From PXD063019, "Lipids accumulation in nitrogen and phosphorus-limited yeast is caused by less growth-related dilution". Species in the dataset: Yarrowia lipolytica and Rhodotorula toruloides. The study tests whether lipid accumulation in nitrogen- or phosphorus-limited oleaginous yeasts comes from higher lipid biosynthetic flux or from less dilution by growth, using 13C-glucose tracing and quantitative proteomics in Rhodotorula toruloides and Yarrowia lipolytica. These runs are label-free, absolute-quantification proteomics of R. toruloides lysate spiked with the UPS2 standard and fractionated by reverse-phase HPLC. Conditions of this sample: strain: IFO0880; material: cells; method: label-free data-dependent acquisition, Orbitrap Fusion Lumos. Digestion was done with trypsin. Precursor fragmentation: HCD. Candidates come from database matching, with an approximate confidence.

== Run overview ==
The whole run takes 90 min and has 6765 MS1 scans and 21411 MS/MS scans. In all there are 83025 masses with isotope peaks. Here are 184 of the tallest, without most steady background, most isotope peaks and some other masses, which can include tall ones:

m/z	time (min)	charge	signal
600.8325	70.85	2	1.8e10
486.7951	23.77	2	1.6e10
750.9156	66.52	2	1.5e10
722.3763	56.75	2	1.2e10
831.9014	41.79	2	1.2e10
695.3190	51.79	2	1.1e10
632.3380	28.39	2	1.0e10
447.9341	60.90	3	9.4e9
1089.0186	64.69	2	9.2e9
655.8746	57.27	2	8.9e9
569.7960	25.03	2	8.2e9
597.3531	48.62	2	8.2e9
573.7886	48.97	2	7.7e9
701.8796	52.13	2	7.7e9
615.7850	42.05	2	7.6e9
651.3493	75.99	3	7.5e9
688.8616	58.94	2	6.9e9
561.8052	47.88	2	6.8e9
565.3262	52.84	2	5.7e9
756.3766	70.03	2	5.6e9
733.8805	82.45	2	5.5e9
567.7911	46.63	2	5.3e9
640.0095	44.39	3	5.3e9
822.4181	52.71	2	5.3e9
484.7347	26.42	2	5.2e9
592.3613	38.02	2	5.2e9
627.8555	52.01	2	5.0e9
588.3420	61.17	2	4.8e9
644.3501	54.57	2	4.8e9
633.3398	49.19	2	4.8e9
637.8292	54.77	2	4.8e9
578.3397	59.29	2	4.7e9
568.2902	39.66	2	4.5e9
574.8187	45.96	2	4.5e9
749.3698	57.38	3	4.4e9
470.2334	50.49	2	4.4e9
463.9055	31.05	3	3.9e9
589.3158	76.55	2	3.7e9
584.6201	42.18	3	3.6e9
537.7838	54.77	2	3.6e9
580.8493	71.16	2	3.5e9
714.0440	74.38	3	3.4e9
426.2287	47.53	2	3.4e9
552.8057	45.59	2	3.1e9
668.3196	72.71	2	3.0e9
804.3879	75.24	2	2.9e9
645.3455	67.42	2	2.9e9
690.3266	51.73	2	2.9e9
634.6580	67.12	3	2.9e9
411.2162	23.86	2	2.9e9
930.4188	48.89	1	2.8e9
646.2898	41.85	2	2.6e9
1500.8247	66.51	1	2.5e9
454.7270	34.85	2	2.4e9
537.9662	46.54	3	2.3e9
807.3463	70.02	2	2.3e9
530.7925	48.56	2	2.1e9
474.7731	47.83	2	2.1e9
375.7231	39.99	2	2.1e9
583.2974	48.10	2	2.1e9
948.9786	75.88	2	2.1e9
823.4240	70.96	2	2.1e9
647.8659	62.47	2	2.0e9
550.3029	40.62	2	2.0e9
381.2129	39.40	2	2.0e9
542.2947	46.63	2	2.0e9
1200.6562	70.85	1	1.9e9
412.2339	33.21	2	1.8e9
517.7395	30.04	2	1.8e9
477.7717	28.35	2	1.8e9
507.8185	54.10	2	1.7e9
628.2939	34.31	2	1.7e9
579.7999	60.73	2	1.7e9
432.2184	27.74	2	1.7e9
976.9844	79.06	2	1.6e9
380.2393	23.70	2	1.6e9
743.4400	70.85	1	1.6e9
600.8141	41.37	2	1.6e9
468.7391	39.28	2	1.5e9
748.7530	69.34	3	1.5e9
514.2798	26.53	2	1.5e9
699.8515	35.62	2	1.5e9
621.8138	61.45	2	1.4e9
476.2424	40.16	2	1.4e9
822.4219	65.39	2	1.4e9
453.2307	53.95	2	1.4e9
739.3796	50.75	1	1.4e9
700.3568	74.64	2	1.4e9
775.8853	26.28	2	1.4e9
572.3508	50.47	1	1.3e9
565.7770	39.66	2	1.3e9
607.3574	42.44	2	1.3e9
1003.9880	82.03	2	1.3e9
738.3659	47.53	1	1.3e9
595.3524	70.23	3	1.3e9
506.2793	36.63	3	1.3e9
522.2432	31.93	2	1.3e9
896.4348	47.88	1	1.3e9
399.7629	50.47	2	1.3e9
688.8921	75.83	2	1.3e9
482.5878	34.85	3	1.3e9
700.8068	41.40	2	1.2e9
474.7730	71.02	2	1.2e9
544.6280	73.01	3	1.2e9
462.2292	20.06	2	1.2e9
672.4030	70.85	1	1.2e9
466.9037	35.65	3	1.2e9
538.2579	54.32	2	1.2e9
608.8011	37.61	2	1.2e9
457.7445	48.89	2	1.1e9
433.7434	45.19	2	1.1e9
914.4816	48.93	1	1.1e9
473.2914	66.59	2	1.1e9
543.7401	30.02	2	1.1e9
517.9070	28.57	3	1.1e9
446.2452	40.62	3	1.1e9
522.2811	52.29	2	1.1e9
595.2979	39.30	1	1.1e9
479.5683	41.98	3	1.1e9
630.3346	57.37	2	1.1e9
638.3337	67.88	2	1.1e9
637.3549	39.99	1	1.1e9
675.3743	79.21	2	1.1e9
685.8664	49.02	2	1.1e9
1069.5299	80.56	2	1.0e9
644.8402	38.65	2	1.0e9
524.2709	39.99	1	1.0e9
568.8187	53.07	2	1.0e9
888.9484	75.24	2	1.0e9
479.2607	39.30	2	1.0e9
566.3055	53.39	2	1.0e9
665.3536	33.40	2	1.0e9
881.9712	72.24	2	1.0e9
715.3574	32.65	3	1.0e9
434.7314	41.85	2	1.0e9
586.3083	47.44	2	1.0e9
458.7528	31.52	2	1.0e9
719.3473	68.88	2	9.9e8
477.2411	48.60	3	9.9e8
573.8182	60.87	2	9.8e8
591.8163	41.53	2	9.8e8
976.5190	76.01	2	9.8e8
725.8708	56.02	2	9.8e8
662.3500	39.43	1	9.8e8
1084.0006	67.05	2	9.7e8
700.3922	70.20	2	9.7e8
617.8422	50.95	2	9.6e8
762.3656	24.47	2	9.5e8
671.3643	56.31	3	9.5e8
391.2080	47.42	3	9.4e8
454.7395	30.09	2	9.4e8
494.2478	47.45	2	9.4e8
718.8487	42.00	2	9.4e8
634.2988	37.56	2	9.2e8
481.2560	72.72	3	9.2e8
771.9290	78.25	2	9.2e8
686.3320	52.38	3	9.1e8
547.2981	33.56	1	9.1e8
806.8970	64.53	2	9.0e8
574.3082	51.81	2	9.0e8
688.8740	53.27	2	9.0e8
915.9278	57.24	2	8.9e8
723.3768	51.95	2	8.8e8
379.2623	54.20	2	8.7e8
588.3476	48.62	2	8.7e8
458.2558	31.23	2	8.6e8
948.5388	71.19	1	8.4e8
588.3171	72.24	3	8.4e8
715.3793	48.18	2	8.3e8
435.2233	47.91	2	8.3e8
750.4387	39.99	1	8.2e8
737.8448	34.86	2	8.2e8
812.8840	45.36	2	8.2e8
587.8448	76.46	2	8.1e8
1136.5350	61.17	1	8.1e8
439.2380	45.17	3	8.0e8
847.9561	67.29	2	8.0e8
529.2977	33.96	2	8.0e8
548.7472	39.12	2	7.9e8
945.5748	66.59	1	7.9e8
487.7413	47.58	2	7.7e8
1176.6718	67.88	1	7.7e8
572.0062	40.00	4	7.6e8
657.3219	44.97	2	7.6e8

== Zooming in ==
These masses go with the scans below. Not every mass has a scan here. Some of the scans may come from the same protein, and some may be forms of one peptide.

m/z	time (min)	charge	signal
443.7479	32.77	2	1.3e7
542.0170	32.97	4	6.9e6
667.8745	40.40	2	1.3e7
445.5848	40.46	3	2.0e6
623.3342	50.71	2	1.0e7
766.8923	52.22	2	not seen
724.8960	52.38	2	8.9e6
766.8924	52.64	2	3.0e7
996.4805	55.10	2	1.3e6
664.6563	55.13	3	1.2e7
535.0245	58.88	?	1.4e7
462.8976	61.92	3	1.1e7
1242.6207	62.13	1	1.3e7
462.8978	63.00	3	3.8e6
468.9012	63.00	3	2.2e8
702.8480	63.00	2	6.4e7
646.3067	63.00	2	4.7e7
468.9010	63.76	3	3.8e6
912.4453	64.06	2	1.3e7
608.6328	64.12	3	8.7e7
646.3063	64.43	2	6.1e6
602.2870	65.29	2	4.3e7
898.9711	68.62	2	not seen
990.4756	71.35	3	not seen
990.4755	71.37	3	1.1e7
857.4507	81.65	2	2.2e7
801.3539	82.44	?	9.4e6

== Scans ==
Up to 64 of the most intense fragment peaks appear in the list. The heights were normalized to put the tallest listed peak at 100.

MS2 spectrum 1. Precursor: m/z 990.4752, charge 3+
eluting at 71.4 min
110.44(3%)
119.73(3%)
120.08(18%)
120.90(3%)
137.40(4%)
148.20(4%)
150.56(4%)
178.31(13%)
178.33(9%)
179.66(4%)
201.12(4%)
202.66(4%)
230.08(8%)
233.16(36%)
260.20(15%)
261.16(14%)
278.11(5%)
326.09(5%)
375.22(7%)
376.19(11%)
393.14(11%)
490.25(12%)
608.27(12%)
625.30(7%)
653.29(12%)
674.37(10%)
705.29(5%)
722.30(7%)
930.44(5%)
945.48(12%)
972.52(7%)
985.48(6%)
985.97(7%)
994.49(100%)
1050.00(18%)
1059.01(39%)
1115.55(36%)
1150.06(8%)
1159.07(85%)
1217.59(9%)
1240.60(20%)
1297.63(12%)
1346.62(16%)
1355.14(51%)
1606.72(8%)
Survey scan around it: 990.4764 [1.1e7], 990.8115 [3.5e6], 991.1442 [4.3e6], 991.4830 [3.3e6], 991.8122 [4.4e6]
Possible sequences:
  FIDNYSIEPGRAPYEGSQAEAALDDLK (confidence 0.99)
Assigned peaks: 260.20 (y2); 375.22 (y3); 490.25 (y4); 674.37 (y6); 945.48 (y9); 1217.59 (y12); 1346.62 (y13); 994.49 (y19^2); 1059.01 (y20^2); 1115.55 (y21^2); 1159.07 (y22^2); 1297.63 (y24^2); 1355.14 (y25^2); 261.16 (b2); 376.19 (b3); 653.29 (b5); 1240.60 (b23^2); 985.48 (y19-18^2); 985.97 (y19-17^2); 1050.00 (y20-18^2); 1150.06 (y22-18^2); 722.30 (b6-18); 233.16 (a2); 201.12 (int. SI); 230.08 (int. DN); 278.11 (int. NY); 393.14 (int. DNY); 120.08 (F immonium)

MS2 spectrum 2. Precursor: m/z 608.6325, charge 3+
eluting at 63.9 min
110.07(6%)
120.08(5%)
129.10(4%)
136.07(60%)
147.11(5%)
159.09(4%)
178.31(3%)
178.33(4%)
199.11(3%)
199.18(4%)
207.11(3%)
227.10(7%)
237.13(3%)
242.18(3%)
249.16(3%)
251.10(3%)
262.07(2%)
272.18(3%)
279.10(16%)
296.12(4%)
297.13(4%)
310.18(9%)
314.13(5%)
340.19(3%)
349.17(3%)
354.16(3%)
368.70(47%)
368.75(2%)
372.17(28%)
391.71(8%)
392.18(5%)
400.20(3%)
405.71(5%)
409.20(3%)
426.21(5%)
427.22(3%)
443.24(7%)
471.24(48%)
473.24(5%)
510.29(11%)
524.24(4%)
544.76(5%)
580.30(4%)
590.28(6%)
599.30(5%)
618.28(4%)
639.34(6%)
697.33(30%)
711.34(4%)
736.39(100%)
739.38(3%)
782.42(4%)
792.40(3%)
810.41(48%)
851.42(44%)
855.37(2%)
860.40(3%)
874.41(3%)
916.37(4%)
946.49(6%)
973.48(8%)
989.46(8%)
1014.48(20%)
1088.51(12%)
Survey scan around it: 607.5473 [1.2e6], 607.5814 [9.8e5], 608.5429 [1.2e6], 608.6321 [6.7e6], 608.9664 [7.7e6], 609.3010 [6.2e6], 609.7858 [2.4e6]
Possible sequences:
  AYHVPELYDPESIYK (confidence 0.99)
Assigned peaks: 147.11 (y1); 310.18 (y2); 510.29 (y4); 639.34 (y5); 736.39 (y6); 368.70 (y6^2); 851.42 (y7); 426.21 (y7^2); 1014.48 (y8); 372.17 (b3); 471.24 (b4); 697.33 (b6); 349.17 (b6^2); 810.41 (b7); 405.71 (b7^2); 973.48 (b8); 1088.51 (b9); 544.76 (b9^2); 129.10 (y1-18); 354.16 (b3-18); 792.40 (b7-18); 207.11 (a2); 443.24 (a4); 782.42 (a7); 199.11 (int. PE-28); 227.10 (int. PE); 237.13 (int. HV); 251.10 (int. YD-28); 279.10 (int. YD); 296.12 (int. PES-18); 314.13 (int. PES); 340.19 (int. PEL); 392.18 (int. LYD); 400.20 (int. YHV); 427.22 (int. PESI); 618.28 (int. PELYD); 110.07 (H immonium); 136.07 (Y immonium)

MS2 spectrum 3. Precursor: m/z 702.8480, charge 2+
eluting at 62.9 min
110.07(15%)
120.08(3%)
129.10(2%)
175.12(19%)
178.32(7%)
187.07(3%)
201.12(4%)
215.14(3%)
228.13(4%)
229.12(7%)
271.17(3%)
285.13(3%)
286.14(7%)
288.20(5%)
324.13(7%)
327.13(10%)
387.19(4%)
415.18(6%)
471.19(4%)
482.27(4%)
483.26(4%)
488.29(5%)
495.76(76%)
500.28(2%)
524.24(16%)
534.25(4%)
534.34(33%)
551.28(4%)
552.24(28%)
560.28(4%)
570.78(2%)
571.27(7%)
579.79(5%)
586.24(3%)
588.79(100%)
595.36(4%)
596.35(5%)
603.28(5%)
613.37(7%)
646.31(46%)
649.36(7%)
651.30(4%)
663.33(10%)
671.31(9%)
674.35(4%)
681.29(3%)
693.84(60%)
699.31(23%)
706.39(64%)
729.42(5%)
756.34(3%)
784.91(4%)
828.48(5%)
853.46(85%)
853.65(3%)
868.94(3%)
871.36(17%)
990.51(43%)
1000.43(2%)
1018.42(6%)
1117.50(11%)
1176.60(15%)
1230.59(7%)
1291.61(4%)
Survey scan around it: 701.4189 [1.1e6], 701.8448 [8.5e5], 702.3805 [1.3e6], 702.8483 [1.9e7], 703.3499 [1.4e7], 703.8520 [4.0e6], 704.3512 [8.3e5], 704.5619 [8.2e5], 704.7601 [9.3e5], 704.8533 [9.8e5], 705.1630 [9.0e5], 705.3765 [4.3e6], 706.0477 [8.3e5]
Possible sequences:
  LDGEHFGDFVIR (confidence 0.99)
Assigned peaks: 175.12 (y1); 288.20 (y2); 534.34 (y4); 649.36 (y5); 706.39 (y6); 853.46 (y7); 990.51 (y8); 495.76 (y8^2); 560.28 (y9^2); 588.79 (y10^2); 1291.61 (y11); 646.31 (y11^2); 229.12 (b2); 286.14 (b3); 415.18 (b4); 552.24 (b5); 699.31 (b6); 871.36 (b8); 1018.42 (b9); 1117.50 (b10); 1230.59 (b11); 271.17 (y2-17); 551.28 (y9-18^2); 579.79 (y10-18^2); 681.29 (b6-18); 201.12 (a2); 387.19 (a4); 524.24 (a5); 671.31 (a6); 693.84 (precursor-18^2); 187.07 (int. GE); 324.13 (int. GEH); 471.19 (int. GEHF); 110.07 (H immonium); 120.08 (F immonium)

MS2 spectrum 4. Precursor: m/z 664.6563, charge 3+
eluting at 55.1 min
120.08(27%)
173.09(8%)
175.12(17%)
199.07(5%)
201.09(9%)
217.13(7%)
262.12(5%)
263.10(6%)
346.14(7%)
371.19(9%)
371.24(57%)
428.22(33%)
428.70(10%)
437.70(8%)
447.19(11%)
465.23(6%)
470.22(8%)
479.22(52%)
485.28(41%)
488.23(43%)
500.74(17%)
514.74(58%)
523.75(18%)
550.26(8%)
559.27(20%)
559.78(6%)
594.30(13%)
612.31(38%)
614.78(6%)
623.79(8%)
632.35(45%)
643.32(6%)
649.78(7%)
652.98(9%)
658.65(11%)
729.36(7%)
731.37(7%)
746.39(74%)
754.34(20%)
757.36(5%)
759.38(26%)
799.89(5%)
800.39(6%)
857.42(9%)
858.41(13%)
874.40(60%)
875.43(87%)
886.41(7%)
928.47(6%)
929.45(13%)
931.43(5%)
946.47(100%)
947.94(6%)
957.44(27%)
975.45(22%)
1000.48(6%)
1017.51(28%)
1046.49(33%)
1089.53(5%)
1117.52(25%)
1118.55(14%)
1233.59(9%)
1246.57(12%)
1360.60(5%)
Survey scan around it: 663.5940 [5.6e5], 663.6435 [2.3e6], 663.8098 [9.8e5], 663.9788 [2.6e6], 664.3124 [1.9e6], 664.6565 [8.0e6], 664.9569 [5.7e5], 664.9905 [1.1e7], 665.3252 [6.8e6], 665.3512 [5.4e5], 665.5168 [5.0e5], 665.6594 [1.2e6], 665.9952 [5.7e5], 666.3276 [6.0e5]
Possible sequences:
  RSPSPSFDTAAENFNPVR (confidence 0.99)
Assigned peaks: 175.12 (y1); 371.24 (y3); 485.28 (y4); 632.35 (y5); 746.39 (y6); 875.43 (y7); 946.47 (y8); 1017.51 (y9); 1118.55 (y10); 559.78 (y10^2); 1233.59 (y11); 428.22 (b4); 612.31 (b6); 759.38 (b7); 874.40 (b8); 437.70 (b8^2); 975.45 (b9); 488.23 (b9^2); 1046.49 (b10); 523.75 (b10^2); 1117.52 (b11); 559.27 (b11^2); 1246.57 (b12); 623.79 (b12^2); 1360.60 (b13); 754.34 (b14^2); 729.36 (y6-17); 857.42 (y7-18); 858.41 (y7-17); 928.47 (y8-18); 929.45 (y8-17); 465.23 (y8-17^2); 1000.48 (y9-17); 500.74 (y9-17^2); 594.30 (b6-18); 371.19 (b7-18^2); 428.70 (b8-18^2); 957.44 (b9-18); 479.22 (b9-18^2); 514.74 (b10-18^2); 550.26 (b11-18^2); 614.78 (b12-18^2); 1089.53 (a11); 658.65 (precursor-18^3); 173.09 (int. TA); 201.09 (int. AE); 262.12 (int. NF); 263.10 (int. FD); 447.19 (int. PSFD); 120.08 (F immonium)

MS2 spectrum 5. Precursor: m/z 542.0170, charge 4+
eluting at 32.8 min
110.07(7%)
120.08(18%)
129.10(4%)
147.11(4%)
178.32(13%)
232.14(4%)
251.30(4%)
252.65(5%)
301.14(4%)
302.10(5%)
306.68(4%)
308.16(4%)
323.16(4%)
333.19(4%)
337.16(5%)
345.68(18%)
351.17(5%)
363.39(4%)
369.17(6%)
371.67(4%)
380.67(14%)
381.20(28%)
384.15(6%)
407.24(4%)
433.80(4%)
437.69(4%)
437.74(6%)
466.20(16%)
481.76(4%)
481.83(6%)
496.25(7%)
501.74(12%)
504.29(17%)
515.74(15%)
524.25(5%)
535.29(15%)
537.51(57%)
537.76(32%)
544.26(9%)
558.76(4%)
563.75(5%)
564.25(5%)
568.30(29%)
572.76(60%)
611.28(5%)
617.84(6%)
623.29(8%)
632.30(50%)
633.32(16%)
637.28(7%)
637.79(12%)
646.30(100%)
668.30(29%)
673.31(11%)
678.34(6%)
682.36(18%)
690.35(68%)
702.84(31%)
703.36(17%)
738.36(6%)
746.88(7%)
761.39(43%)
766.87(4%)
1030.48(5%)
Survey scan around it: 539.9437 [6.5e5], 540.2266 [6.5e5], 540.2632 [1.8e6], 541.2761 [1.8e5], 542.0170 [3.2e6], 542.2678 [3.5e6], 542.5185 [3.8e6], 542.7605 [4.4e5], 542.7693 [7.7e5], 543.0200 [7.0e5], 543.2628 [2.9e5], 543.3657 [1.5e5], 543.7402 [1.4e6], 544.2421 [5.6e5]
Possible sequences:
  TYRDHSNGVGGFLAGESNRK (confidence 0.99)
Assigned peaks: 147.11 (y1); 504.29 (y4); 252.65 (y4^2); 690.35 (y6); 345.68 (y6^2); 761.39 (y7); 381.20 (y7^2); 437.74 (y8^2); 568.30 (y11^2); 617.84 (y12^2); 703.36 (y14^2); 746.88 (y15^2); 673.31 (b5); 337.16 (b5^2); 380.67 (b6^2); 466.20 (b8^2); 1030.48 (b9); 515.74 (b9^2); 544.26 (b10^2); 572.76 (b11^2); 646.30 (b12^2); 702.84 (b13^2); 738.36 (b14^2); 766.87 (b15^2); 129.10 (y1-18); 308.16 (y5-18^2); 371.67 (b6-18^2); 563.75 (b11-18^2); 564.25 (b11-17^2); 637.28 (b12-18^2); 637.79 (b12-17^2); 537.51 (precursor-18^4); 537.76 (precursor-17^4); 110.07 (H immonium); 120.08 (F immonium)

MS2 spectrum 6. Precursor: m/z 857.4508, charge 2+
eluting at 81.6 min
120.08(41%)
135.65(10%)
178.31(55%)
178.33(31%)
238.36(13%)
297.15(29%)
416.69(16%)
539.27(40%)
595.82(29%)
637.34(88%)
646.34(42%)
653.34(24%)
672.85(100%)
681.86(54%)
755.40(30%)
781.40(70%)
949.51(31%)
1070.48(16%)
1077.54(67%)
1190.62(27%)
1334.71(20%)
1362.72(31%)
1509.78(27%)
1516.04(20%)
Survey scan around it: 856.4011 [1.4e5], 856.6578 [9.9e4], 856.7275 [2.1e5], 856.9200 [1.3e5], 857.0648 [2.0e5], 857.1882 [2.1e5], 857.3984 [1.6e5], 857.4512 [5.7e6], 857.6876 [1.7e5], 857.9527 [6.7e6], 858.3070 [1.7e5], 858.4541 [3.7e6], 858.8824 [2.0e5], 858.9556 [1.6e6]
Possible sequences:
  SAFPHLQPAQITAFVS (confidence 0.99)
Assigned peaks: 653.34 (b6); 781.40 (b7); 949.51 (b9); 1077.54 (b10); 539.27 (b10^2); 1190.62 (b11); 595.82 (b11^2); 646.34 (b12^2); 1362.72 (b13); 681.86 (b13^2); 1509.78 (b14); 755.40 (b14^2); 637.34 (b12-18^2); 672.85 (b13-18^2); 297.15 (int. QPA); 120.08 (F immonium)

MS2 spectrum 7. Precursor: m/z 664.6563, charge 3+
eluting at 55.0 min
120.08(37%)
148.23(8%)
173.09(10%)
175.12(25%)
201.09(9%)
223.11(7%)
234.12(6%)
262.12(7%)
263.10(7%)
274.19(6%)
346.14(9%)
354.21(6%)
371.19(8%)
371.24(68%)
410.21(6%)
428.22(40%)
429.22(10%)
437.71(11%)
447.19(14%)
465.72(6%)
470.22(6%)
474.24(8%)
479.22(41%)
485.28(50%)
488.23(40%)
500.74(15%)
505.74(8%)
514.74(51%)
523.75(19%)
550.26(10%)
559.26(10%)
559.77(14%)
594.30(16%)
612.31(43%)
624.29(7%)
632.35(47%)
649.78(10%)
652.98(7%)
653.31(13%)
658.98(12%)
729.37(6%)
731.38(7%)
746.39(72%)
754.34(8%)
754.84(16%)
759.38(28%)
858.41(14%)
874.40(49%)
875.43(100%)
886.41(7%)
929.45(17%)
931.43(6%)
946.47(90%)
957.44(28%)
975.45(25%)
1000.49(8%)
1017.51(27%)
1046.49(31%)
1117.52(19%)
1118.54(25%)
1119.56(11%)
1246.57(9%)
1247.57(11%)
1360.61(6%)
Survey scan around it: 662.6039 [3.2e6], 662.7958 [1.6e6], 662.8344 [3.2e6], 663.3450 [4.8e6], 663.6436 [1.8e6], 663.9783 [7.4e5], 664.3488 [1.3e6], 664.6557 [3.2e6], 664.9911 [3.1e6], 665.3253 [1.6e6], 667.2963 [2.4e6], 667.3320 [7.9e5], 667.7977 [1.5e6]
The same precursor as scan 4 and at about the same time. Shared peaks include that scan's y1, y3, y4, y5, y6, y7, y8 and y9.
Possible sequences:
  RSPSPSFDTAAENFNPVR (confidence 0.99)
Assigned peaks: 175.12 (y1); 274.19 (y2); 371.24 (y3); 485.28 (y4); 632.35 (y5); 746.39 (y6); 875.43 (y7); 946.47 (y8); 1017.51 (y9); 428.22 (b4); 612.31 (b6); 759.38 (b7); 874.40 (b8); 437.71 (b8^2); 975.45 (b9); 488.23 (b9^2); 1046.49 (b10); 523.75 (b10^2); 1117.52 (b11); 559.26 (b11^2); 1246.57 (b12); 1360.61 (b13); 754.34 (b14^2); 354.21 (y3-17); 729.37 (y6-17); 858.41 (y7-17); 429.22 (y7-18^2); 929.45 (y8-17); 1000.49 (y9-17); 500.74 (y9-17^2); 410.21 (b4-18); 594.30 (b6-18); 371.19 (b7-18^2); 957.44 (b9-18); 479.22 (b9-18^2); 514.74 (b10-18^2); 550.26 (b11-18^2); 731.38 (a7); 658.98 (precursor-17^3); 173.09 (int. TA); 201.09 (int. AE); 234.12 (int. NF-28); 262.12 (int. NF); 263.10 (int. FD); 447.19 (int. PSFD); 120.08 (F immonium); 559.77 (b11^2 isotope); 1247.57 (b12 isotope)

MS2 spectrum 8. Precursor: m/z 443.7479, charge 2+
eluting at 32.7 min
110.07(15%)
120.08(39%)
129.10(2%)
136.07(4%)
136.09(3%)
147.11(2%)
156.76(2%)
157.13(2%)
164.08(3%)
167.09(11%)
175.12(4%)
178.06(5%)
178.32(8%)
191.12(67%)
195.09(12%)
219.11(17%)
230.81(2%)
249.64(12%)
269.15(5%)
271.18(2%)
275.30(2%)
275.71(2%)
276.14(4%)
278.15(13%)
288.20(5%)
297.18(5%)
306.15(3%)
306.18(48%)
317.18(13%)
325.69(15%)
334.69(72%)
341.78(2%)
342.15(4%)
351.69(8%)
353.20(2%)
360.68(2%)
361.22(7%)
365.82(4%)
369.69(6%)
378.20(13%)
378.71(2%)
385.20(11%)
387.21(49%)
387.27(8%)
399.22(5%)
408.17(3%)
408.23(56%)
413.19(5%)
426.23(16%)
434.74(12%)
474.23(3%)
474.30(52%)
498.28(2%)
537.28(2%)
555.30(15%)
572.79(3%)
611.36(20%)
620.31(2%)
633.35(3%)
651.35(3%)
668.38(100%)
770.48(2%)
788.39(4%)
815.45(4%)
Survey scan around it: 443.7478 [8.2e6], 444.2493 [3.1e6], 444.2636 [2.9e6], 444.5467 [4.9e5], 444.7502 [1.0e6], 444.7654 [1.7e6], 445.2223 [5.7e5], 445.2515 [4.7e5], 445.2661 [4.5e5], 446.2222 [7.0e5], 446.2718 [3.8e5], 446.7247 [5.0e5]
Possible sequences:
  AFGHSVRI (confidence 0.99)
Assigned peaks: 288.20 (y2); 387.27 (y3); 474.30 (y4); 611.36 (y5); 306.18 (y5^2); 668.38 (y6); 334.69 (y6^2); 815.45 (y7); 408.23 (y7^2); 219.11 (b2); 276.14 (b3); 413.19 (b4); 378.20 (b7^2); 271.18 (y2-17); 297.18 (y5-18^2); 651.35 (y6-17); 325.69 (y6-18^2); 399.22 (y7-18^2); 369.69 (b7-17^2); 191.12 (a2); 385.20 (a4); 434.74 (precursor-18^2); 167.09 (int. GH-28); 195.09 (int. GH); 342.15 (int. FGH); 110.07 (H immonium); 120.08 (F immonium)

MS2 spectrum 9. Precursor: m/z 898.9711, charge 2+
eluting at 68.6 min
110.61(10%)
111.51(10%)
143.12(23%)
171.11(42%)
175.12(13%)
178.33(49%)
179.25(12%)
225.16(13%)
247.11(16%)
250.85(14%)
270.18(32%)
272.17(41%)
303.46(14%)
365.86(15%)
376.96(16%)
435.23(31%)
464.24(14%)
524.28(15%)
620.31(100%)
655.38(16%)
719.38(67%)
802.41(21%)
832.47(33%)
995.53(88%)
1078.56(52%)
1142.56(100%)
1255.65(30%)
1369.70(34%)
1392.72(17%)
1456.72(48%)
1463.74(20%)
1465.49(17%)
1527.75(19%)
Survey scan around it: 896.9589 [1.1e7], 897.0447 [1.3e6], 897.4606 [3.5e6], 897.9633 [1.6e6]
Possible sequences:
  AVVASNIM[+15.9949]YIVGQYPR (confidence 0.99)
Assigned peaks: 175.12 (y1); 272.17 (y2); 435.23 (y3); 620.31 (y5); 719.38 (y6); 832.47 (y7); 995.53 (y8); 1142.56 (y9); 1255.65 (y10); 1369.70 (y11); 1456.72 (y12); 1527.75 (y13); 171.11 (b2); 270.18 (b3); 655.38 (b7); 802.41 (b8); 1078.56 (b10); 1392.72 (y12-64); 524.28 (b6-18); 143.12 (a2)

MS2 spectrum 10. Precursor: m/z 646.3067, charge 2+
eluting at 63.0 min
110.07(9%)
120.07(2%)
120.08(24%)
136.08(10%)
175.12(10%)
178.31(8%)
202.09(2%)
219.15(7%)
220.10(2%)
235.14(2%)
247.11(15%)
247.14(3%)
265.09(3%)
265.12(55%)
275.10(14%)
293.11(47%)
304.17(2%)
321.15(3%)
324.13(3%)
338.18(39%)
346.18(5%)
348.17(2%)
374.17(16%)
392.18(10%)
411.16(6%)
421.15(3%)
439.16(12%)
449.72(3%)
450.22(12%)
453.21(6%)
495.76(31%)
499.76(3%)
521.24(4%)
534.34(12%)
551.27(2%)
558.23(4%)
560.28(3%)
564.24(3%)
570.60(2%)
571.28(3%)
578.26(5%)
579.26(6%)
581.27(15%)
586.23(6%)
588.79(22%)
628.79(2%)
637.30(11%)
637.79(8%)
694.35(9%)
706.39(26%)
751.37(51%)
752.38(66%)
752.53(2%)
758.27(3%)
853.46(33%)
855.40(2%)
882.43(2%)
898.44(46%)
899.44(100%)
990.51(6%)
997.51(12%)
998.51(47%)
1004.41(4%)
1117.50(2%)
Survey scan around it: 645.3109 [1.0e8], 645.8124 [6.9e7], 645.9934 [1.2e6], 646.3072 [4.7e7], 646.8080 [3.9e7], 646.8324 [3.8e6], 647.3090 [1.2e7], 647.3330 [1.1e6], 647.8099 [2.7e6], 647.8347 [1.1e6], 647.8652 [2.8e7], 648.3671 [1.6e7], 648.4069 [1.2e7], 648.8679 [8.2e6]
Against scan 3, the neutral mass is about 113.08 Da lighter. Recurring here: scan 3's y1, y4, y6, y7, y8, y8^2, y9^2 and y10^2. Moved by the same mass: that scan's b5 to 439.16 (b4 here), b6 to 586.23 (b5 here), b8 to 758.27 (b7 here), b10 to 1004.41 (b9 here), b11 to 1117.50 (b10 here).
Possible sequences:
  DGEHFGDFVIR (confidence 0.99)
Assigned peaks: 175.12 (y1); 534.34 (y4); 706.39 (y6); 853.46 (y7); 990.51 (y8); 495.76 (y8^2); 560.28 (y9^2); 588.79 (y10^2); 439.16 (b4); 586.23 (b5); 758.27 (b7); 1004.41 (b9); 1117.50 (b10); 551.27 (y9-18^2); 421.15 (b4-18); 411.16 (a4); 558.23 (a5); 637.30 (precursor-18^2); 637.79 (precursor-17^2); 324.13 (int. GEH); 110.07 (H immonium); 120.08 (F immonium)

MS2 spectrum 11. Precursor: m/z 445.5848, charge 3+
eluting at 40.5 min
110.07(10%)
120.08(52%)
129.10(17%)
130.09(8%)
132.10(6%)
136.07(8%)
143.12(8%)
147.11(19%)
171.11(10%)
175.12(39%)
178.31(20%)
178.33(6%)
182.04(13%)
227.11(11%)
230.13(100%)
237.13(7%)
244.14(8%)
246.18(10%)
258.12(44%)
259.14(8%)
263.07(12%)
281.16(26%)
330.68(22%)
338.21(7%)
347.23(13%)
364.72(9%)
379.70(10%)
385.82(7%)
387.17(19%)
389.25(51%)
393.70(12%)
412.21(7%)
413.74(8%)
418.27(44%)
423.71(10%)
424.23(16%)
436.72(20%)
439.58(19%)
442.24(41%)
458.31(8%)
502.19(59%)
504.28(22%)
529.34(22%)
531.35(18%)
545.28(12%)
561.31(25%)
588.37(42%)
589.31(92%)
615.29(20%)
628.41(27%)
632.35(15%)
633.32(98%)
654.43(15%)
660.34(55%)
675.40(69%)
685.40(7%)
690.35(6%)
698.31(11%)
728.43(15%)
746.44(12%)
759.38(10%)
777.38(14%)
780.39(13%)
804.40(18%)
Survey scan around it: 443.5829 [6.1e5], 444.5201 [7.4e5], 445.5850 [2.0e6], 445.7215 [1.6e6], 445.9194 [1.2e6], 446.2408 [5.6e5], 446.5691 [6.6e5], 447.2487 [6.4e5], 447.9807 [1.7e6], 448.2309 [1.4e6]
Possible sequences:
  SRPTFASGIATVK (confidence 0.99)
Assigned peaks: 147.11 (y1); 246.18 (y2); 347.23 (y3); 418.27 (y4); 531.35 (y5); 588.37 (y6); 675.40 (y7); 338.21 (y7^2); 746.44 (y8); 244.14 (b2); 442.24 (b4); 589.31 (b5); 660.34 (b6); 330.68 (b6^2); 804.40 (b8); 545.28 (b11^2); 129.10 (y1-18); 130.09 (y1-17); 728.43 (y8-18); 364.72 (y8-18^2); 227.11 (b2-17); 424.23 (b4-18); 393.70 (b8-18^2); 561.31 (a5); 632.35 (a6); 439.58 (precursor-18^3); 143.12 (int. GI-28); 171.11 (int. GI); 120.08 (F immonium)

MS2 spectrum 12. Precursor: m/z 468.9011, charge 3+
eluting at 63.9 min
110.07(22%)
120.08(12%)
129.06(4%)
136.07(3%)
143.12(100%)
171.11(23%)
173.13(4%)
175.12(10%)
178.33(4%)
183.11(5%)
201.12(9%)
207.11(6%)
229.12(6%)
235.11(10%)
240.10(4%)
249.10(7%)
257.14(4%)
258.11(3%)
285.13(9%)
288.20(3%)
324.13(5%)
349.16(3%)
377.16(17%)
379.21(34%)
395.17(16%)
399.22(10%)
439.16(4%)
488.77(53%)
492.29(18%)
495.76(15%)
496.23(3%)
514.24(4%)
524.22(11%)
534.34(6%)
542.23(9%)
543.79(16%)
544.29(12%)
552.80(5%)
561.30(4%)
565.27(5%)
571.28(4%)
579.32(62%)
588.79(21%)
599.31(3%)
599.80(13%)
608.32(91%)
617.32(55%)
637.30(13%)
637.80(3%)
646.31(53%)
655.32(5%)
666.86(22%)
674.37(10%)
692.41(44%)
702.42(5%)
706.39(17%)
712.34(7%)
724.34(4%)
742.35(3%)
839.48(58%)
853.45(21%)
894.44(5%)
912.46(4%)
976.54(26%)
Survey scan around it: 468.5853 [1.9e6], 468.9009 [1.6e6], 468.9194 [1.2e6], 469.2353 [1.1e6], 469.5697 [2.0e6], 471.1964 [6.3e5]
Same neutral mass as scan 3, in a different charge state. Recurring here: scan 3's y1, y2, y4, y6, y7, y8^2, y10^2 and y11^2.
Possible sequences:
  LDGEHFGDFVIR (confidence 0.99)
Assigned peaks: 175.12 (y1); 288.20 (y2); 534.34 (y4); 706.39 (y6); 853.45 (y7); 495.76 (y8^2); 588.79 (y10^2); 646.31 (y11^2); 229.12 (b2); 637.30 (y11-18^2); 637.80 (y11-17^2); 201.12 (a2); 324.13 (int. GEH); 439.16 (int. DGEH); 110.07 (H immonium); 120.08 (F immonium)
Probably co-isolated: AVEQHFLSLGFR/3 at m/z 468.59, with 171.11 (b2); 379.21 (y3); 492.29 (y4); 565.27 (b5); 579.32 (y5); 692.41 (y6); 712.34 (b6); 839.48 (y7); 912.46 (b8); 976.54 (y8)

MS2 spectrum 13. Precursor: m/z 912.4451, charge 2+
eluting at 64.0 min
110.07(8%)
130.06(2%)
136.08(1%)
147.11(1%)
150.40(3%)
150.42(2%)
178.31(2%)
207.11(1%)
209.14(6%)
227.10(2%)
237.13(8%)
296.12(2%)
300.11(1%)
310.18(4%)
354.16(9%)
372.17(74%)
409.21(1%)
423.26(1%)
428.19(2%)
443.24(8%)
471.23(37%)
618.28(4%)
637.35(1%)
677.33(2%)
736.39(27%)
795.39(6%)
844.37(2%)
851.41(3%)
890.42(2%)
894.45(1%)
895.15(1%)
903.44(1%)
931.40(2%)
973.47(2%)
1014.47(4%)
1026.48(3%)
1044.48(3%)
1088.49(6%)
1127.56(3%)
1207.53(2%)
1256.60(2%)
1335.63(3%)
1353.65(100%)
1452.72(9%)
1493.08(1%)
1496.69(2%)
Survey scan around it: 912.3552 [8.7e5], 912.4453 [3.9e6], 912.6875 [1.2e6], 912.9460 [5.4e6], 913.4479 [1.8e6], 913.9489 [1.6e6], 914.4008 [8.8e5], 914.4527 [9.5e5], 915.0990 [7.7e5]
The same neutral mass as scan 2, in a different charge state and at about the same time. Recurring here: that scan's b4, b8, b9, y1, y2, y6, y7 and y8.
Possible sequences:
  AYHVPELYDPESIYK (confidence 0.99)
Assigned peaks: 147.11 (y1); 310.18 (y2); 423.26 (y3); 736.39 (y6); 851.41 (y7); 1014.47 (y8); 1127.56 (y9); 1256.60 (y10); 1353.65 (y11); 677.33 (y11^2); 1452.72 (y12); 795.39 (y13^2); 372.17 (b3); 471.23 (b4); 973.47 (b8); 1088.49 (b9); 1335.63 (y11-18); 354.16 (b3-18); 1496.69 (b13-18); 207.11 (a2); 443.24 (a4); 903.44 (precursor-18^2); 209.14 (int. HV-28); 227.10 (int. PE); 237.13 (int. HV); 618.28 (int. PELYD); 110.07 (H immonium); 136.08 (Y immonium)

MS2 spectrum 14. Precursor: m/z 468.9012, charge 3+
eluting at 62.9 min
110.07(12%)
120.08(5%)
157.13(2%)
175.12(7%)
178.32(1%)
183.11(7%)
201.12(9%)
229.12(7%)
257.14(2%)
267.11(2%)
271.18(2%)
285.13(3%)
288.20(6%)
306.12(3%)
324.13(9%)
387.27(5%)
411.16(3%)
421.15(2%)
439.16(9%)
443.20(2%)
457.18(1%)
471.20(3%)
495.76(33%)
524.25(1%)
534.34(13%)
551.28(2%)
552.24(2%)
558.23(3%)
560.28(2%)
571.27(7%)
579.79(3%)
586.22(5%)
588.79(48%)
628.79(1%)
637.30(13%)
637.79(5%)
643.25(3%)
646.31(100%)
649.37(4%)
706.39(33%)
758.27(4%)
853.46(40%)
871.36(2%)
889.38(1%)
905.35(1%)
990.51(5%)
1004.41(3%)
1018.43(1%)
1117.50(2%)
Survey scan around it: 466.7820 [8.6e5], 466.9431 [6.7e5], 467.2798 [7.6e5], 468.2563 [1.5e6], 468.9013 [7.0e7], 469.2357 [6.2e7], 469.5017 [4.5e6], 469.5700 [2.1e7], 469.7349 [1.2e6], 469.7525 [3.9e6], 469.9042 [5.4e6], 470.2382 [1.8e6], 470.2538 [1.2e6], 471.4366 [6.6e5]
The same precursor as scan 12. Recurring here: that scan's y1, y2, y4, y6, y7, y8^2, y10^2 and y11^2.
Possible sequences:
  LDGEHFGDFVIR (confidence 0.99)
Assigned peaks: 175.12 (y1); 288.20 (y2); 387.27 (y3); 534.34 (y4); 649.37 (y5); 706.39 (y6); 853.46 (y7); 990.51 (y8); 495.76 (y8^2); 560.28 (y9^2); 588.79 (y10^2); 646.31 (y11^2); 229.12 (b2); 552.24 (b5); 871.36 (b8); 1018.43 (b9); 1117.50 (b10); 271.18 (y2-17); 551.28 (y9-18^2); 579.79 (y10-18^2); 637.30 (y11-18^2); 637.79 (y11-17^2); 201.12 (a2); 524.25 (a5); 257.14 (int. HF-28); 267.11 (int. EH); 285.13 (int. HF); 306.12 (int. GEH-18); 324.13 (int. GEH); 439.16 (int. DGEH); 457.18 (int. HFGD); 471.20 (int. GEHF); 110.07 (H immonium); 120.08 (F immonium)

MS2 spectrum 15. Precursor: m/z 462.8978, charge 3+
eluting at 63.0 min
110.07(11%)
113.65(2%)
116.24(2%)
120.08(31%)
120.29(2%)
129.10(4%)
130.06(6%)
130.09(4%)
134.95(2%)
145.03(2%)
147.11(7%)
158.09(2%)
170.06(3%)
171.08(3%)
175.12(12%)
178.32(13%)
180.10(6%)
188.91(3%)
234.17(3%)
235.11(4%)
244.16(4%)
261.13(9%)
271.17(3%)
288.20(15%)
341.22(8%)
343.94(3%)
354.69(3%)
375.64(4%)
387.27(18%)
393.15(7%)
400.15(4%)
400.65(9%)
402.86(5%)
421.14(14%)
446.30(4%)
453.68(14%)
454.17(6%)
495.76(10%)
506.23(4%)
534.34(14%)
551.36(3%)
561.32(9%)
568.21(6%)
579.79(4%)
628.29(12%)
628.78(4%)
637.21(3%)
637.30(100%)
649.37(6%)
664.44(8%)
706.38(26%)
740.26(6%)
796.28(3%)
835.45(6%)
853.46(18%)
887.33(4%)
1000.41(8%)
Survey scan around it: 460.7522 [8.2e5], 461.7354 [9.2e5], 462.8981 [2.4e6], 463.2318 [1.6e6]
Against scan 3, the neutral mass is about 18.01 Da lighter. Recurring here: that scan's y1, y2, y4, y5, y6, y7 and y8^2. Shifted by that mass, divided by the ion's charge: scan 3's b9 to 1000.41, y10^2 to 579.79, y11^2 to 637.30.
Possible sequences:
  LDGE[-18.0106]HFGDFVIR (confidence 0.70)
  LD[-18.0106]GEHFGDFVIR (confidence 0.15)
Localization is not certain.
Assigned peaks, assuming the first: 175.12 (y1); 288.20 (y2); 387.27 (y3); 534.34 (y4); 649.37 (y5); 706.38 (y6); 853.46 (y7); 495.76 (y8^2); 579.79 (y10^2); 637.30 (y11^2); 1000.41 (b9); 158.09 (y1-17); 271.17 (y2-17); 835.45 (y7-18); 628.29 (y11-18^2); 628.78 (y11-17^2); 421.14 (int. DGE[-18.0106]H); 110.07 (H immonium); 120.08 (F immonium)

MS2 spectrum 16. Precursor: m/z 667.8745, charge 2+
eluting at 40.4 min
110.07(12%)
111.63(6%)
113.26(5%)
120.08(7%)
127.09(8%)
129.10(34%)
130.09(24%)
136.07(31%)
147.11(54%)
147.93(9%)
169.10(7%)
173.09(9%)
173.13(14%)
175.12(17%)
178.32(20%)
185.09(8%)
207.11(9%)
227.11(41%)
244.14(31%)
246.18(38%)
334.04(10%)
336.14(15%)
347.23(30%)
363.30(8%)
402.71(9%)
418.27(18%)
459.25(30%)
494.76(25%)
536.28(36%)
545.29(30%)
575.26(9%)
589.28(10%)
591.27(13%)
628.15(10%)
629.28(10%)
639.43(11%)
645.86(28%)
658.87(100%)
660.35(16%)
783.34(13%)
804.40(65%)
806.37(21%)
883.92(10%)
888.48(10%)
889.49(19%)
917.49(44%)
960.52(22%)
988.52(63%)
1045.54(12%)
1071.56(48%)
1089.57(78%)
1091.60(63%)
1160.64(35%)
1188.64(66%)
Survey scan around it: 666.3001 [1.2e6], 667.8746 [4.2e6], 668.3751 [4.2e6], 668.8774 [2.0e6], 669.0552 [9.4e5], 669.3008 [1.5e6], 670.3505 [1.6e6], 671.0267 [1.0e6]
The same neutral mass as scan 11, at another charge and at about the same time. Recurring here: that scan's b2, b6, b8, b11^2, y1, y2, y3 and y4.
Possible sequences:
  SRPTFASGIATVK (confidence 0.99)
Assigned peaks: 147.11 (y1); 246.18 (y2); 347.23 (y3); 418.27 (y4); 1091.60 (y11); 244.14 (b2); 660.35 (b6); 804.40 (b8); 402.71 (b8^2); 917.49 (b9); 459.25 (b9^2); 988.52 (b10); 494.76 (b10^2); 1089.57 (b11); 545.29 (b11^2); 1188.64 (b12); 129.10 (y1-18); 130.09 (y1-17); 227.11 (b2-17); 1071.56 (b11-18); 536.28 (b11-18^2); 889.49 (a9); 960.52 (a10); 1160.64 (a12); 658.87 (precursor-18^2); 173.09 (int. AT); 120.08 (F immonium)

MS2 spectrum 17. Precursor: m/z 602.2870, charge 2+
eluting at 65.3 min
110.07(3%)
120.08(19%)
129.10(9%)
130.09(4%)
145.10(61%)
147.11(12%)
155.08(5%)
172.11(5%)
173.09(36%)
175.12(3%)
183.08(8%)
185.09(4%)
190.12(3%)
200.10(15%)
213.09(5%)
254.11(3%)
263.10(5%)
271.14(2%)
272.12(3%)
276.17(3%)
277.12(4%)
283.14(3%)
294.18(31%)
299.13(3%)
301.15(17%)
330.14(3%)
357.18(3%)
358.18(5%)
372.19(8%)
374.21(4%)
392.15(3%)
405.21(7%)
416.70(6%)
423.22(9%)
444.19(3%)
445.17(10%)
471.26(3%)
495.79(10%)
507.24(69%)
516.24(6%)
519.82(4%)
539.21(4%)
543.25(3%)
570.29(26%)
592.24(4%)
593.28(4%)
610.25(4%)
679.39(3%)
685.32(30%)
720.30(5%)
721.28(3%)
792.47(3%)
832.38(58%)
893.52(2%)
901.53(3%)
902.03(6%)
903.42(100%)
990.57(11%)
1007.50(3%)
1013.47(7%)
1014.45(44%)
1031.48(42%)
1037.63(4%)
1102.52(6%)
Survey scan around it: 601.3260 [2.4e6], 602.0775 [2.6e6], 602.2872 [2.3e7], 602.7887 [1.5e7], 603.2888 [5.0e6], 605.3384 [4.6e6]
Possible sequences:
  TAQAFDFEFK (confidence 0.99)
Assigned peaks: 147.11 (y1); 294.18 (y2); 423.22 (y3); 570.29 (y4); 685.32 (y5); 832.38 (y6); 416.70 (y6^2); 903.42 (y7); 1031.48 (y8); 516.24 (y8^2); 1102.52 (y9); 173.09 (b2); 301.15 (b3); 372.19 (b4); 129.10 (y1-18); 130.09 (y1-17); 276.17 (y2-18); 405.21 (y3-18); 1013.47 (y8-18); 1014.45 (y8-17); 507.24 (y8-18^2); 543.25 (y9-17^2); 155.08 (b2-18); 283.14 (b3-18); 145.10 (a2); 593.28 (precursor-18^2); 172.11 (int. AQ-28); 200.10 (int. AQ); 263.10 (int. FD); 271.14 (int. AQA); 277.12 (int. FE); 392.15 (int. DFE); 539.21 (int. FDFE); 120.08 (F immonium)

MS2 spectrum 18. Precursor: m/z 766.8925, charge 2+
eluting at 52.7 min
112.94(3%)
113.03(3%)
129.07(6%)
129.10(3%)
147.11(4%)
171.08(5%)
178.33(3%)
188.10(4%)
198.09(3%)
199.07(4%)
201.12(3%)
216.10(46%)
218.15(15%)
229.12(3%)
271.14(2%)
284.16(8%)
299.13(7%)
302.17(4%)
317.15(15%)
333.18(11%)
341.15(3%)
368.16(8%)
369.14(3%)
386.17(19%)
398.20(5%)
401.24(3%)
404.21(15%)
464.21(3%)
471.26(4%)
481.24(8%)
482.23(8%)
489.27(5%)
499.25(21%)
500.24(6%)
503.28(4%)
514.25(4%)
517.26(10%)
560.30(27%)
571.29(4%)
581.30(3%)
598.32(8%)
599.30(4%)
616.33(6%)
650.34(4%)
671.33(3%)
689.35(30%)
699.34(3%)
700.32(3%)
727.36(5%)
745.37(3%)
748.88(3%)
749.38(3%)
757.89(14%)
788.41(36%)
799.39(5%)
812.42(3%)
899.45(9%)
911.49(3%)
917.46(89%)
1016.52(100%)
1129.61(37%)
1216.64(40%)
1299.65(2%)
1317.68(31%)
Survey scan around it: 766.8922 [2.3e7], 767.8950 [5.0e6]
Possible sequences:
  TNTSLVQ[+0.9840]VEGVADAK (confidence 0.99)
Assigned peaks: 147.11 (y1); 218.15 (y2); 333.18 (y3); 404.21 (y4); 503.28 (y5); 560.30 (y6); 689.35 (y7); 788.41 (y8); 917.46 (y9); 1016.52 (y10); 1129.61 (y11); 1216.64 (y12); 1317.68 (y13); 216.10 (b2); 317.15 (b3); 517.26 (b5); 616.33 (b6); 745.37 (b7); 129.10 (y1-18); 201.12 (y2-17); 671.33 (y7-18); 899.45 (y9-18); 650.34 (y13-18^2); 198.09 (b2-18); 199.07 (b2-17); 299.13 (b3-18); 386.17 (b4-18); 499.25 (b5-18); 500.24 (b5-17); 598.32 (b6-18); 599.30 (b6-17); 727.36 (b7-18); 188.10 (a2); 489.27 (a5); 757.89 (precursor-18^2); 229.12 (int. VQ[+0.9840]); 284.16 (int. TSL-18); 302.17 (int. TSL); 401.24 (int. TSLV)

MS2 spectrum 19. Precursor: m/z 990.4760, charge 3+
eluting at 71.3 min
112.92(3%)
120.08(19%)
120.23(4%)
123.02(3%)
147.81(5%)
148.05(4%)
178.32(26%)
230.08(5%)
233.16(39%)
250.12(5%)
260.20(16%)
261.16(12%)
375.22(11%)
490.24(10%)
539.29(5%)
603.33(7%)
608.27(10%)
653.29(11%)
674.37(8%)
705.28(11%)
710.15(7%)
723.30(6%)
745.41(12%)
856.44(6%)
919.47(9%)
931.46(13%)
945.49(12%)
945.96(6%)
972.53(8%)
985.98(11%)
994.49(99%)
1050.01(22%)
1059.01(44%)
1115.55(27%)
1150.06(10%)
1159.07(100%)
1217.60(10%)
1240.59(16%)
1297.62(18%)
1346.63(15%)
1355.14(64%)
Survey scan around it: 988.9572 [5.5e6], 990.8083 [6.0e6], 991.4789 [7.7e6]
Same precursor as scan 1 and at about the same time. Recurring here: scan 1's y12, y13, y19^2, y20^2, y21^2, y22^2, y24^2 and y25^2.
Possible sequences:
  FIDNYSIEPGRAPYEGSQAEAALDDLK (confidence 0.99)
Assigned peaks: 260.20 (y2); 375.22 (y3); 603.33 (y5); 674.37 (y6); 745.41 (y7); 945.49 (y9); 1217.60 (y12); 1346.63 (y13); 945.96 (y18^2); 994.49 (y19^2); 1059.01 (y20^2); 1115.55 (y21^2); 1159.07 (y22^2); 1297.62 (y24^2); 1355.14 (y25^2); 261.16 (b2); 653.29 (b5); 1240.59 (b23^2); 856.44 (y8-18); 985.98 (y19-17^2); 1050.01 (y20-18^2); 1150.06 (y22-18^2); 723.30 (b6-17); 233.16 (a2); 230.08 (int. DN); 120.08 (F immonium)

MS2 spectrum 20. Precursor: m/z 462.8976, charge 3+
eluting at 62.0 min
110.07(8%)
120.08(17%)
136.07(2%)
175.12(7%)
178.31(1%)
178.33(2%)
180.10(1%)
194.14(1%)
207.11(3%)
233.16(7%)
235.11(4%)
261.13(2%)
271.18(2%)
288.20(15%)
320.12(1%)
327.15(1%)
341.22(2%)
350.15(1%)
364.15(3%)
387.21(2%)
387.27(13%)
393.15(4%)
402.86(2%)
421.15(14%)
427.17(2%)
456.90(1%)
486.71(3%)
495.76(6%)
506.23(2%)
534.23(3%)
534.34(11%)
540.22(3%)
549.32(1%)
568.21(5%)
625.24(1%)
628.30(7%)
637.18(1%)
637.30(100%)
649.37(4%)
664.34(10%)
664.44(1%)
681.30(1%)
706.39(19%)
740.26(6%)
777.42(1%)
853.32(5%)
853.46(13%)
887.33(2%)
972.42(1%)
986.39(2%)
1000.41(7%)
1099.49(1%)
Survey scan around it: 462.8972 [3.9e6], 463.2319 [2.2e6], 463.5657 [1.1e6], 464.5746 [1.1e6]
Relative to scan 3, this peptide measures about 18.01 Da lighter. Shared peaks include scan 3's y1, y2, y4, y5, y6, y7 and y8^2. Moved by the same mass, divided by the ion's charge: scan 3's b5 to 534.23, b6 to 681.30, b9 to 1000.41, b10 to 1099.49, y11^2 to 637.30.
Possible sequences:
  LD[-18.0106]GEHFGDFVIR (confidence 0.55)
  LDGE[-18.0106]HFGDFVIR (confidence 0.35)
Localization is not certain.
Assigned peaks, assuming the first: 175.12 (y1); 288.20 (y2); 387.27 (y3); 194.14 (y3^2); 534.34 (y4); 649.37 (y5); 706.39 (y6); 853.46 (y7); 495.76 (y8^2); 637.30 (y11^2); 534.23 (b5); 681.30 (b6); 427.17 (b8^2); 1000.41 (b9); 1099.49 (b10); 271.18 (y2-17); 628.30 (y11-18^2); 506.23 (a5); 972.42 (a9); 456.90 (precursor-18^3); 320.12 (int. FGD); 421.15 (int. D[-18.0106]GEH); 110.07 (H immonium); 120.08 (F immonium)

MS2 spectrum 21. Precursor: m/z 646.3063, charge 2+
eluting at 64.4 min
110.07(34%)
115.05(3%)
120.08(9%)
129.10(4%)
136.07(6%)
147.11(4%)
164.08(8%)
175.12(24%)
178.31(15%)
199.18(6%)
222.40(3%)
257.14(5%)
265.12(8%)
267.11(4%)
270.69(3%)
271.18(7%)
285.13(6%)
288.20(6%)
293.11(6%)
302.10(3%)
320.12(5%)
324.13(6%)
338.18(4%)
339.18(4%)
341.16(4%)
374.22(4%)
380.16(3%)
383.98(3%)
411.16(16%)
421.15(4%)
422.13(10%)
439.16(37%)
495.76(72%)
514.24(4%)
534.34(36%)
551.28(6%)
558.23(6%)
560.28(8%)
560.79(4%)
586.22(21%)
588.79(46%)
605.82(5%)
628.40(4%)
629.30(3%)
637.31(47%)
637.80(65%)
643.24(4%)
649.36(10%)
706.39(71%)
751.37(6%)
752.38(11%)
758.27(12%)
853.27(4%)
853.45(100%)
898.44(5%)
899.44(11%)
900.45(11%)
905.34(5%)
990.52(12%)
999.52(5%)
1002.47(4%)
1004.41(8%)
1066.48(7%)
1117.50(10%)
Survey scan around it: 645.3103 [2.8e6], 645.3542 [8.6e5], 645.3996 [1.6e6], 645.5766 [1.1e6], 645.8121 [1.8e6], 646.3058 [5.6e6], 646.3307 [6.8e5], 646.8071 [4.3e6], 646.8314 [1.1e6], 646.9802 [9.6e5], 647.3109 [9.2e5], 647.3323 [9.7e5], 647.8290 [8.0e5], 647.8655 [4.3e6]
Same precursor as scan 10. Recurring here: that scan's y1, y4, y6, y7, y8, y8^2, y9^2 and y10^2.
Possible sequences:
  DGEHFGDFVIR (confidence 0.99)
Assigned peaks: 175.12 (y1); 288.20 (y2); 534.34 (y4); 649.36 (y5); 706.39 (y6); 853.45 (y7); 990.52 (y8); 495.76 (y8^2); 560.28 (y9^2); 588.79 (y10^2); 302.10 (b3); 439.16 (b4); 586.22 (b5); 643.24 (b6); 758.27 (b7); 905.34 (b8); 1004.41 (b9); 1117.50 (b10); 271.18 (y2-17); 551.28 (y9-18^2); 421.15 (b4-18); 411.16 (a4); 558.23 (a5); 637.80 (precursor-17^2); 257.14 (int. HF-28); 267.11 (int. EH); 285.13 (int. HF); 320.12 (int. FGD); 324.13 (int. GEH); 110.07 (H immonium); 120.08 (F immonium)

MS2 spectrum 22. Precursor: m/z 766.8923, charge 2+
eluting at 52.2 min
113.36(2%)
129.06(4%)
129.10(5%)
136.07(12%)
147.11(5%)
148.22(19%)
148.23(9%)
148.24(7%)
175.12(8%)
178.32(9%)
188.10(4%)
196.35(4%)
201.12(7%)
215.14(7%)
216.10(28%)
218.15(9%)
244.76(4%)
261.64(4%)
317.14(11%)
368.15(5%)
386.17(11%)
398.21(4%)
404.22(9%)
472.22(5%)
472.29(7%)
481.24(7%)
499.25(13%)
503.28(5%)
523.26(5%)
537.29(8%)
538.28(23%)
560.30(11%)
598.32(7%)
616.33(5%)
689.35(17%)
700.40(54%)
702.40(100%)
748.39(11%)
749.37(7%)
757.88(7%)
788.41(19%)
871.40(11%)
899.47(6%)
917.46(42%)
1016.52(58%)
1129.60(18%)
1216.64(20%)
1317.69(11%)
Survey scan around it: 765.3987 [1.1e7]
The same precursor as scan 18. The peaks in common include that scan's y6, y7, y8, y9, y10, y11, y12 and y13.
Possible sequences:
  TNTSLVQ[+0.9840]VEGVADAK (confidence 0.99)
Assigned peaks: 147.11 (y1); 218.15 (y2); 404.22 (y4); 503.28 (y5); 560.30 (y6); 689.35 (y7); 788.41 (y8); 917.46 (y9); 1016.52 (y10); 1129.60 (y11); 1216.64 (y12); 1317.69 (y13); 216.10 (b2); 317.14 (b3); 616.33 (b6); 129.10 (y1-18); 201.12 (y2-17); 386.17 (b4-18); 499.25 (b5-18); 598.32 (b6-18); 188.10 (a2); 757.88 (precursor-18^2)

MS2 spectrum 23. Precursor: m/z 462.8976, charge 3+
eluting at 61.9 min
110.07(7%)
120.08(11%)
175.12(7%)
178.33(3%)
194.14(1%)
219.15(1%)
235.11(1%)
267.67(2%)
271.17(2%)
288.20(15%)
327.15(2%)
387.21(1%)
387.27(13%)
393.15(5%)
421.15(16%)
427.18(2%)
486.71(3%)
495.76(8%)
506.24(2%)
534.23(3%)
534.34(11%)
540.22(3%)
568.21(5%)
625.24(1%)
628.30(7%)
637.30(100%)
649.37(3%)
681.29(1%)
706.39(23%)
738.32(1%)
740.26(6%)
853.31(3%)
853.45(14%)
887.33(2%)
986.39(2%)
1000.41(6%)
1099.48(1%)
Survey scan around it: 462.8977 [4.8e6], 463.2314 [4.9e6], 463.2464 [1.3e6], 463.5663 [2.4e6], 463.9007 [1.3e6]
Against scan 3, this peptide measures about 18.01 Da lighter. The peaks in common include scan 3's y1, y2, y4, y5, y6, y7 and y8^2. Moved by the same mass, divided by the ion's charge: scan 3's b5 to 534.23, b6 to 681.29, b9 to 1000.41, b10 to 1099.48, y11^2 to 637.30.
Possible sequences:
  LD[-18.0106]GEHFGDFVIR (confidence 0.55)
  LDGE[-18.0106]HFGDFVIR (confidence 0.30)
Localization is not certain.
Assigned peaks, assuming the first: 175.12 (y1); 288.20 (y2); 387.27 (y3); 194.14 (y3^2); 534.34 (y4); 267.67 (y4^2); 649.37 (y5); 706.39 (y6); 853.45 (y7); 495.76 (y8^2); 637.30 (y11^2); 534.23 (b5); 681.29 (b6); 738.32 (b7); 427.18 (b8^2); 1000.41 (b9); 1099.48 (b10); 271.17 (y2-17); 628.30 (y11-18^2); 506.24 (a5); 421.15 (int. D[-18.0106]GEH); 110.07 (H immonium); 120.08 (F immonium)

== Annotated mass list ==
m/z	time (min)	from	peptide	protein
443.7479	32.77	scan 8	AFGHSVRI	60S ribosomal protein l33 (A0A511KE95)
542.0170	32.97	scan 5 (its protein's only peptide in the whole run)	TYRDHSNGVGGFLAGESNRK	N-acetyl-D-glucosamine kinase (A0A0K3CLD4) (rests on one peptide)
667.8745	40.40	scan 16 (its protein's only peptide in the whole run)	SRPTFASGIATVK	Uncharacterized protein (A0A0K3CV85) (rests on one peptide)
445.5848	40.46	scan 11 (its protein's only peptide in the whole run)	SRPTFASGIATVK	Uncharacterized protein (A0A0K3CV85) (rests on one peptide)
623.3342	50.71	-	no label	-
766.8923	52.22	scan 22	TNTSLVQ[+0.9840]VEGVADAK	60S ribosomal protein l33 (A0A511KE95)
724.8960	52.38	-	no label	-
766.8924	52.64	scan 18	TNTSLVQ[+0.9840]VEGVADAK	60S ribosomal protein l33 (A0A511KE95)
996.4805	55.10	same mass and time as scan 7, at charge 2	RSPSPSFDTAAENFNPVR	ribonuclease Z (A0A2T0A267)
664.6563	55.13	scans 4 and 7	RSPSPSFDTAAENFNPVR	ribonuclease Z (A0A2T0A267)
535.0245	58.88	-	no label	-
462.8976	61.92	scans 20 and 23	LD[-18.0106]GEHFGDFVIR (site uncertain)	assimilatory sulfite reductase (NADPH) (A0A0K3C730)
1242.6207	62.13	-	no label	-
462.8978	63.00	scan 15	LDGE[-18.0106]HFGDFVIR (site uncertain)	assimilatory sulfite reductase (NADPH) (A0A0K3C730)
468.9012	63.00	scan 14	LDGEHFGDFVIR	assimilatory sulfite reductase (NADPH) (A0A0K3C730)
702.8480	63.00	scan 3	LDGEHFGDFVIR	assimilatory sulfite reductase (NADPH) (A0A0K3C730)
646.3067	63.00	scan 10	DGEHFGDFVIR	assimilatory sulfite reductase (NADPH) (A0A0K3C730)
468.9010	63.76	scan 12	LDGEHFGDFVIR	assimilatory sulfite reductase (NADPH) (A0A0K3C730)
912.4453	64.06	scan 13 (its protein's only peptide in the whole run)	AYHVPELYDPESIYK	NCS3 allantoate transporter (A0A511K9Z6) (rests on one peptide)
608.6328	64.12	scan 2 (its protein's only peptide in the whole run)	AYHVPELYDPESIYK	NCS3 allantoate transporter (A0A511K9Z6) (rests on one peptide)
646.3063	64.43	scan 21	DGEHFGDFVIR	assimilatory sulfite reductase (NADPH) (A0A0K3C730)
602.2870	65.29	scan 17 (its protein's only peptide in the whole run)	TAQAFDFEFK	RHTO0S06e08614g1_1 (A0A061AWJ4) (rests on one peptide)
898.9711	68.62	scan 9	AVVASNIM[+15.9949]YIVGQYPR	BY PROTMAP: gi|472583837|gb|EMS21461.1| exportin-1 [Rhodosporidium toruloides NP11] gi|647402254|emb|CDR48536.1| RHTO0S18e02212g1_1 [Rhodosporidium toruloides] (A0A0K3CC03)
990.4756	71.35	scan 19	FIDNYSIEPGRAPYEGSQAEAALDDLK	ribonuclease Z (A0A2T0A267)
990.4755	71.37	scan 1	FIDNYSIEPGRAPYEGSQAEAALDDLK	ribonuclease Z (A0A2T0A267)
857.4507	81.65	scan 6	SAFPHLQPAQITAFVS	BY PROTMAP: gi|472583837|gb|EMS21461.1| exportin-1 [Rhodosporidium toruloides NP11] gi|647402254|emb|CDR48536.1| RHTO0S18e02212g1_1 [Rhodosporidium toruloides] (A0A0K3CC03)
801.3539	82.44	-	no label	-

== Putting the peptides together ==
- Scans 1, 4, 7 and 19: 2 peptides of ribonuclease Z (AAT19DRAFT_9446, A0A2T0A267). These scans cover residues 203-220 and 756-782 of its 954 residues.
- Scans 3, 10, 12, 14, 15, 20, 21 and 23: 2 peptides of assimilatory sulfite reductase (NADPH) (FGENESH: predicted gene_1.333, A0A0K3C730). These scans cover residues 1542-1553 of its 1573 residues.
- Scans 6 and 9: 2 peptides of BY PROTMAP: gi|472583837|gb|EMS21461.1| exportin-1 [Rhodosporidium toruloides NP11] gi|647402254|emb|CDR48536.1| RHTO0S18e02212g1_1 [Rhodosporidium toruloides] (FGENESH: predicted gene_4.45, A0A0K3CC03). These scans cover residues 548-563 and 996-1011 of its 1085 residues.
- Scans 8, 18 and 22: 2 peptides of 60S ribosomal protein l33 (Rt10032_c06g2708, A0A511KE95). These scans cover residues 26-40 and 94-101 of its 108 residues.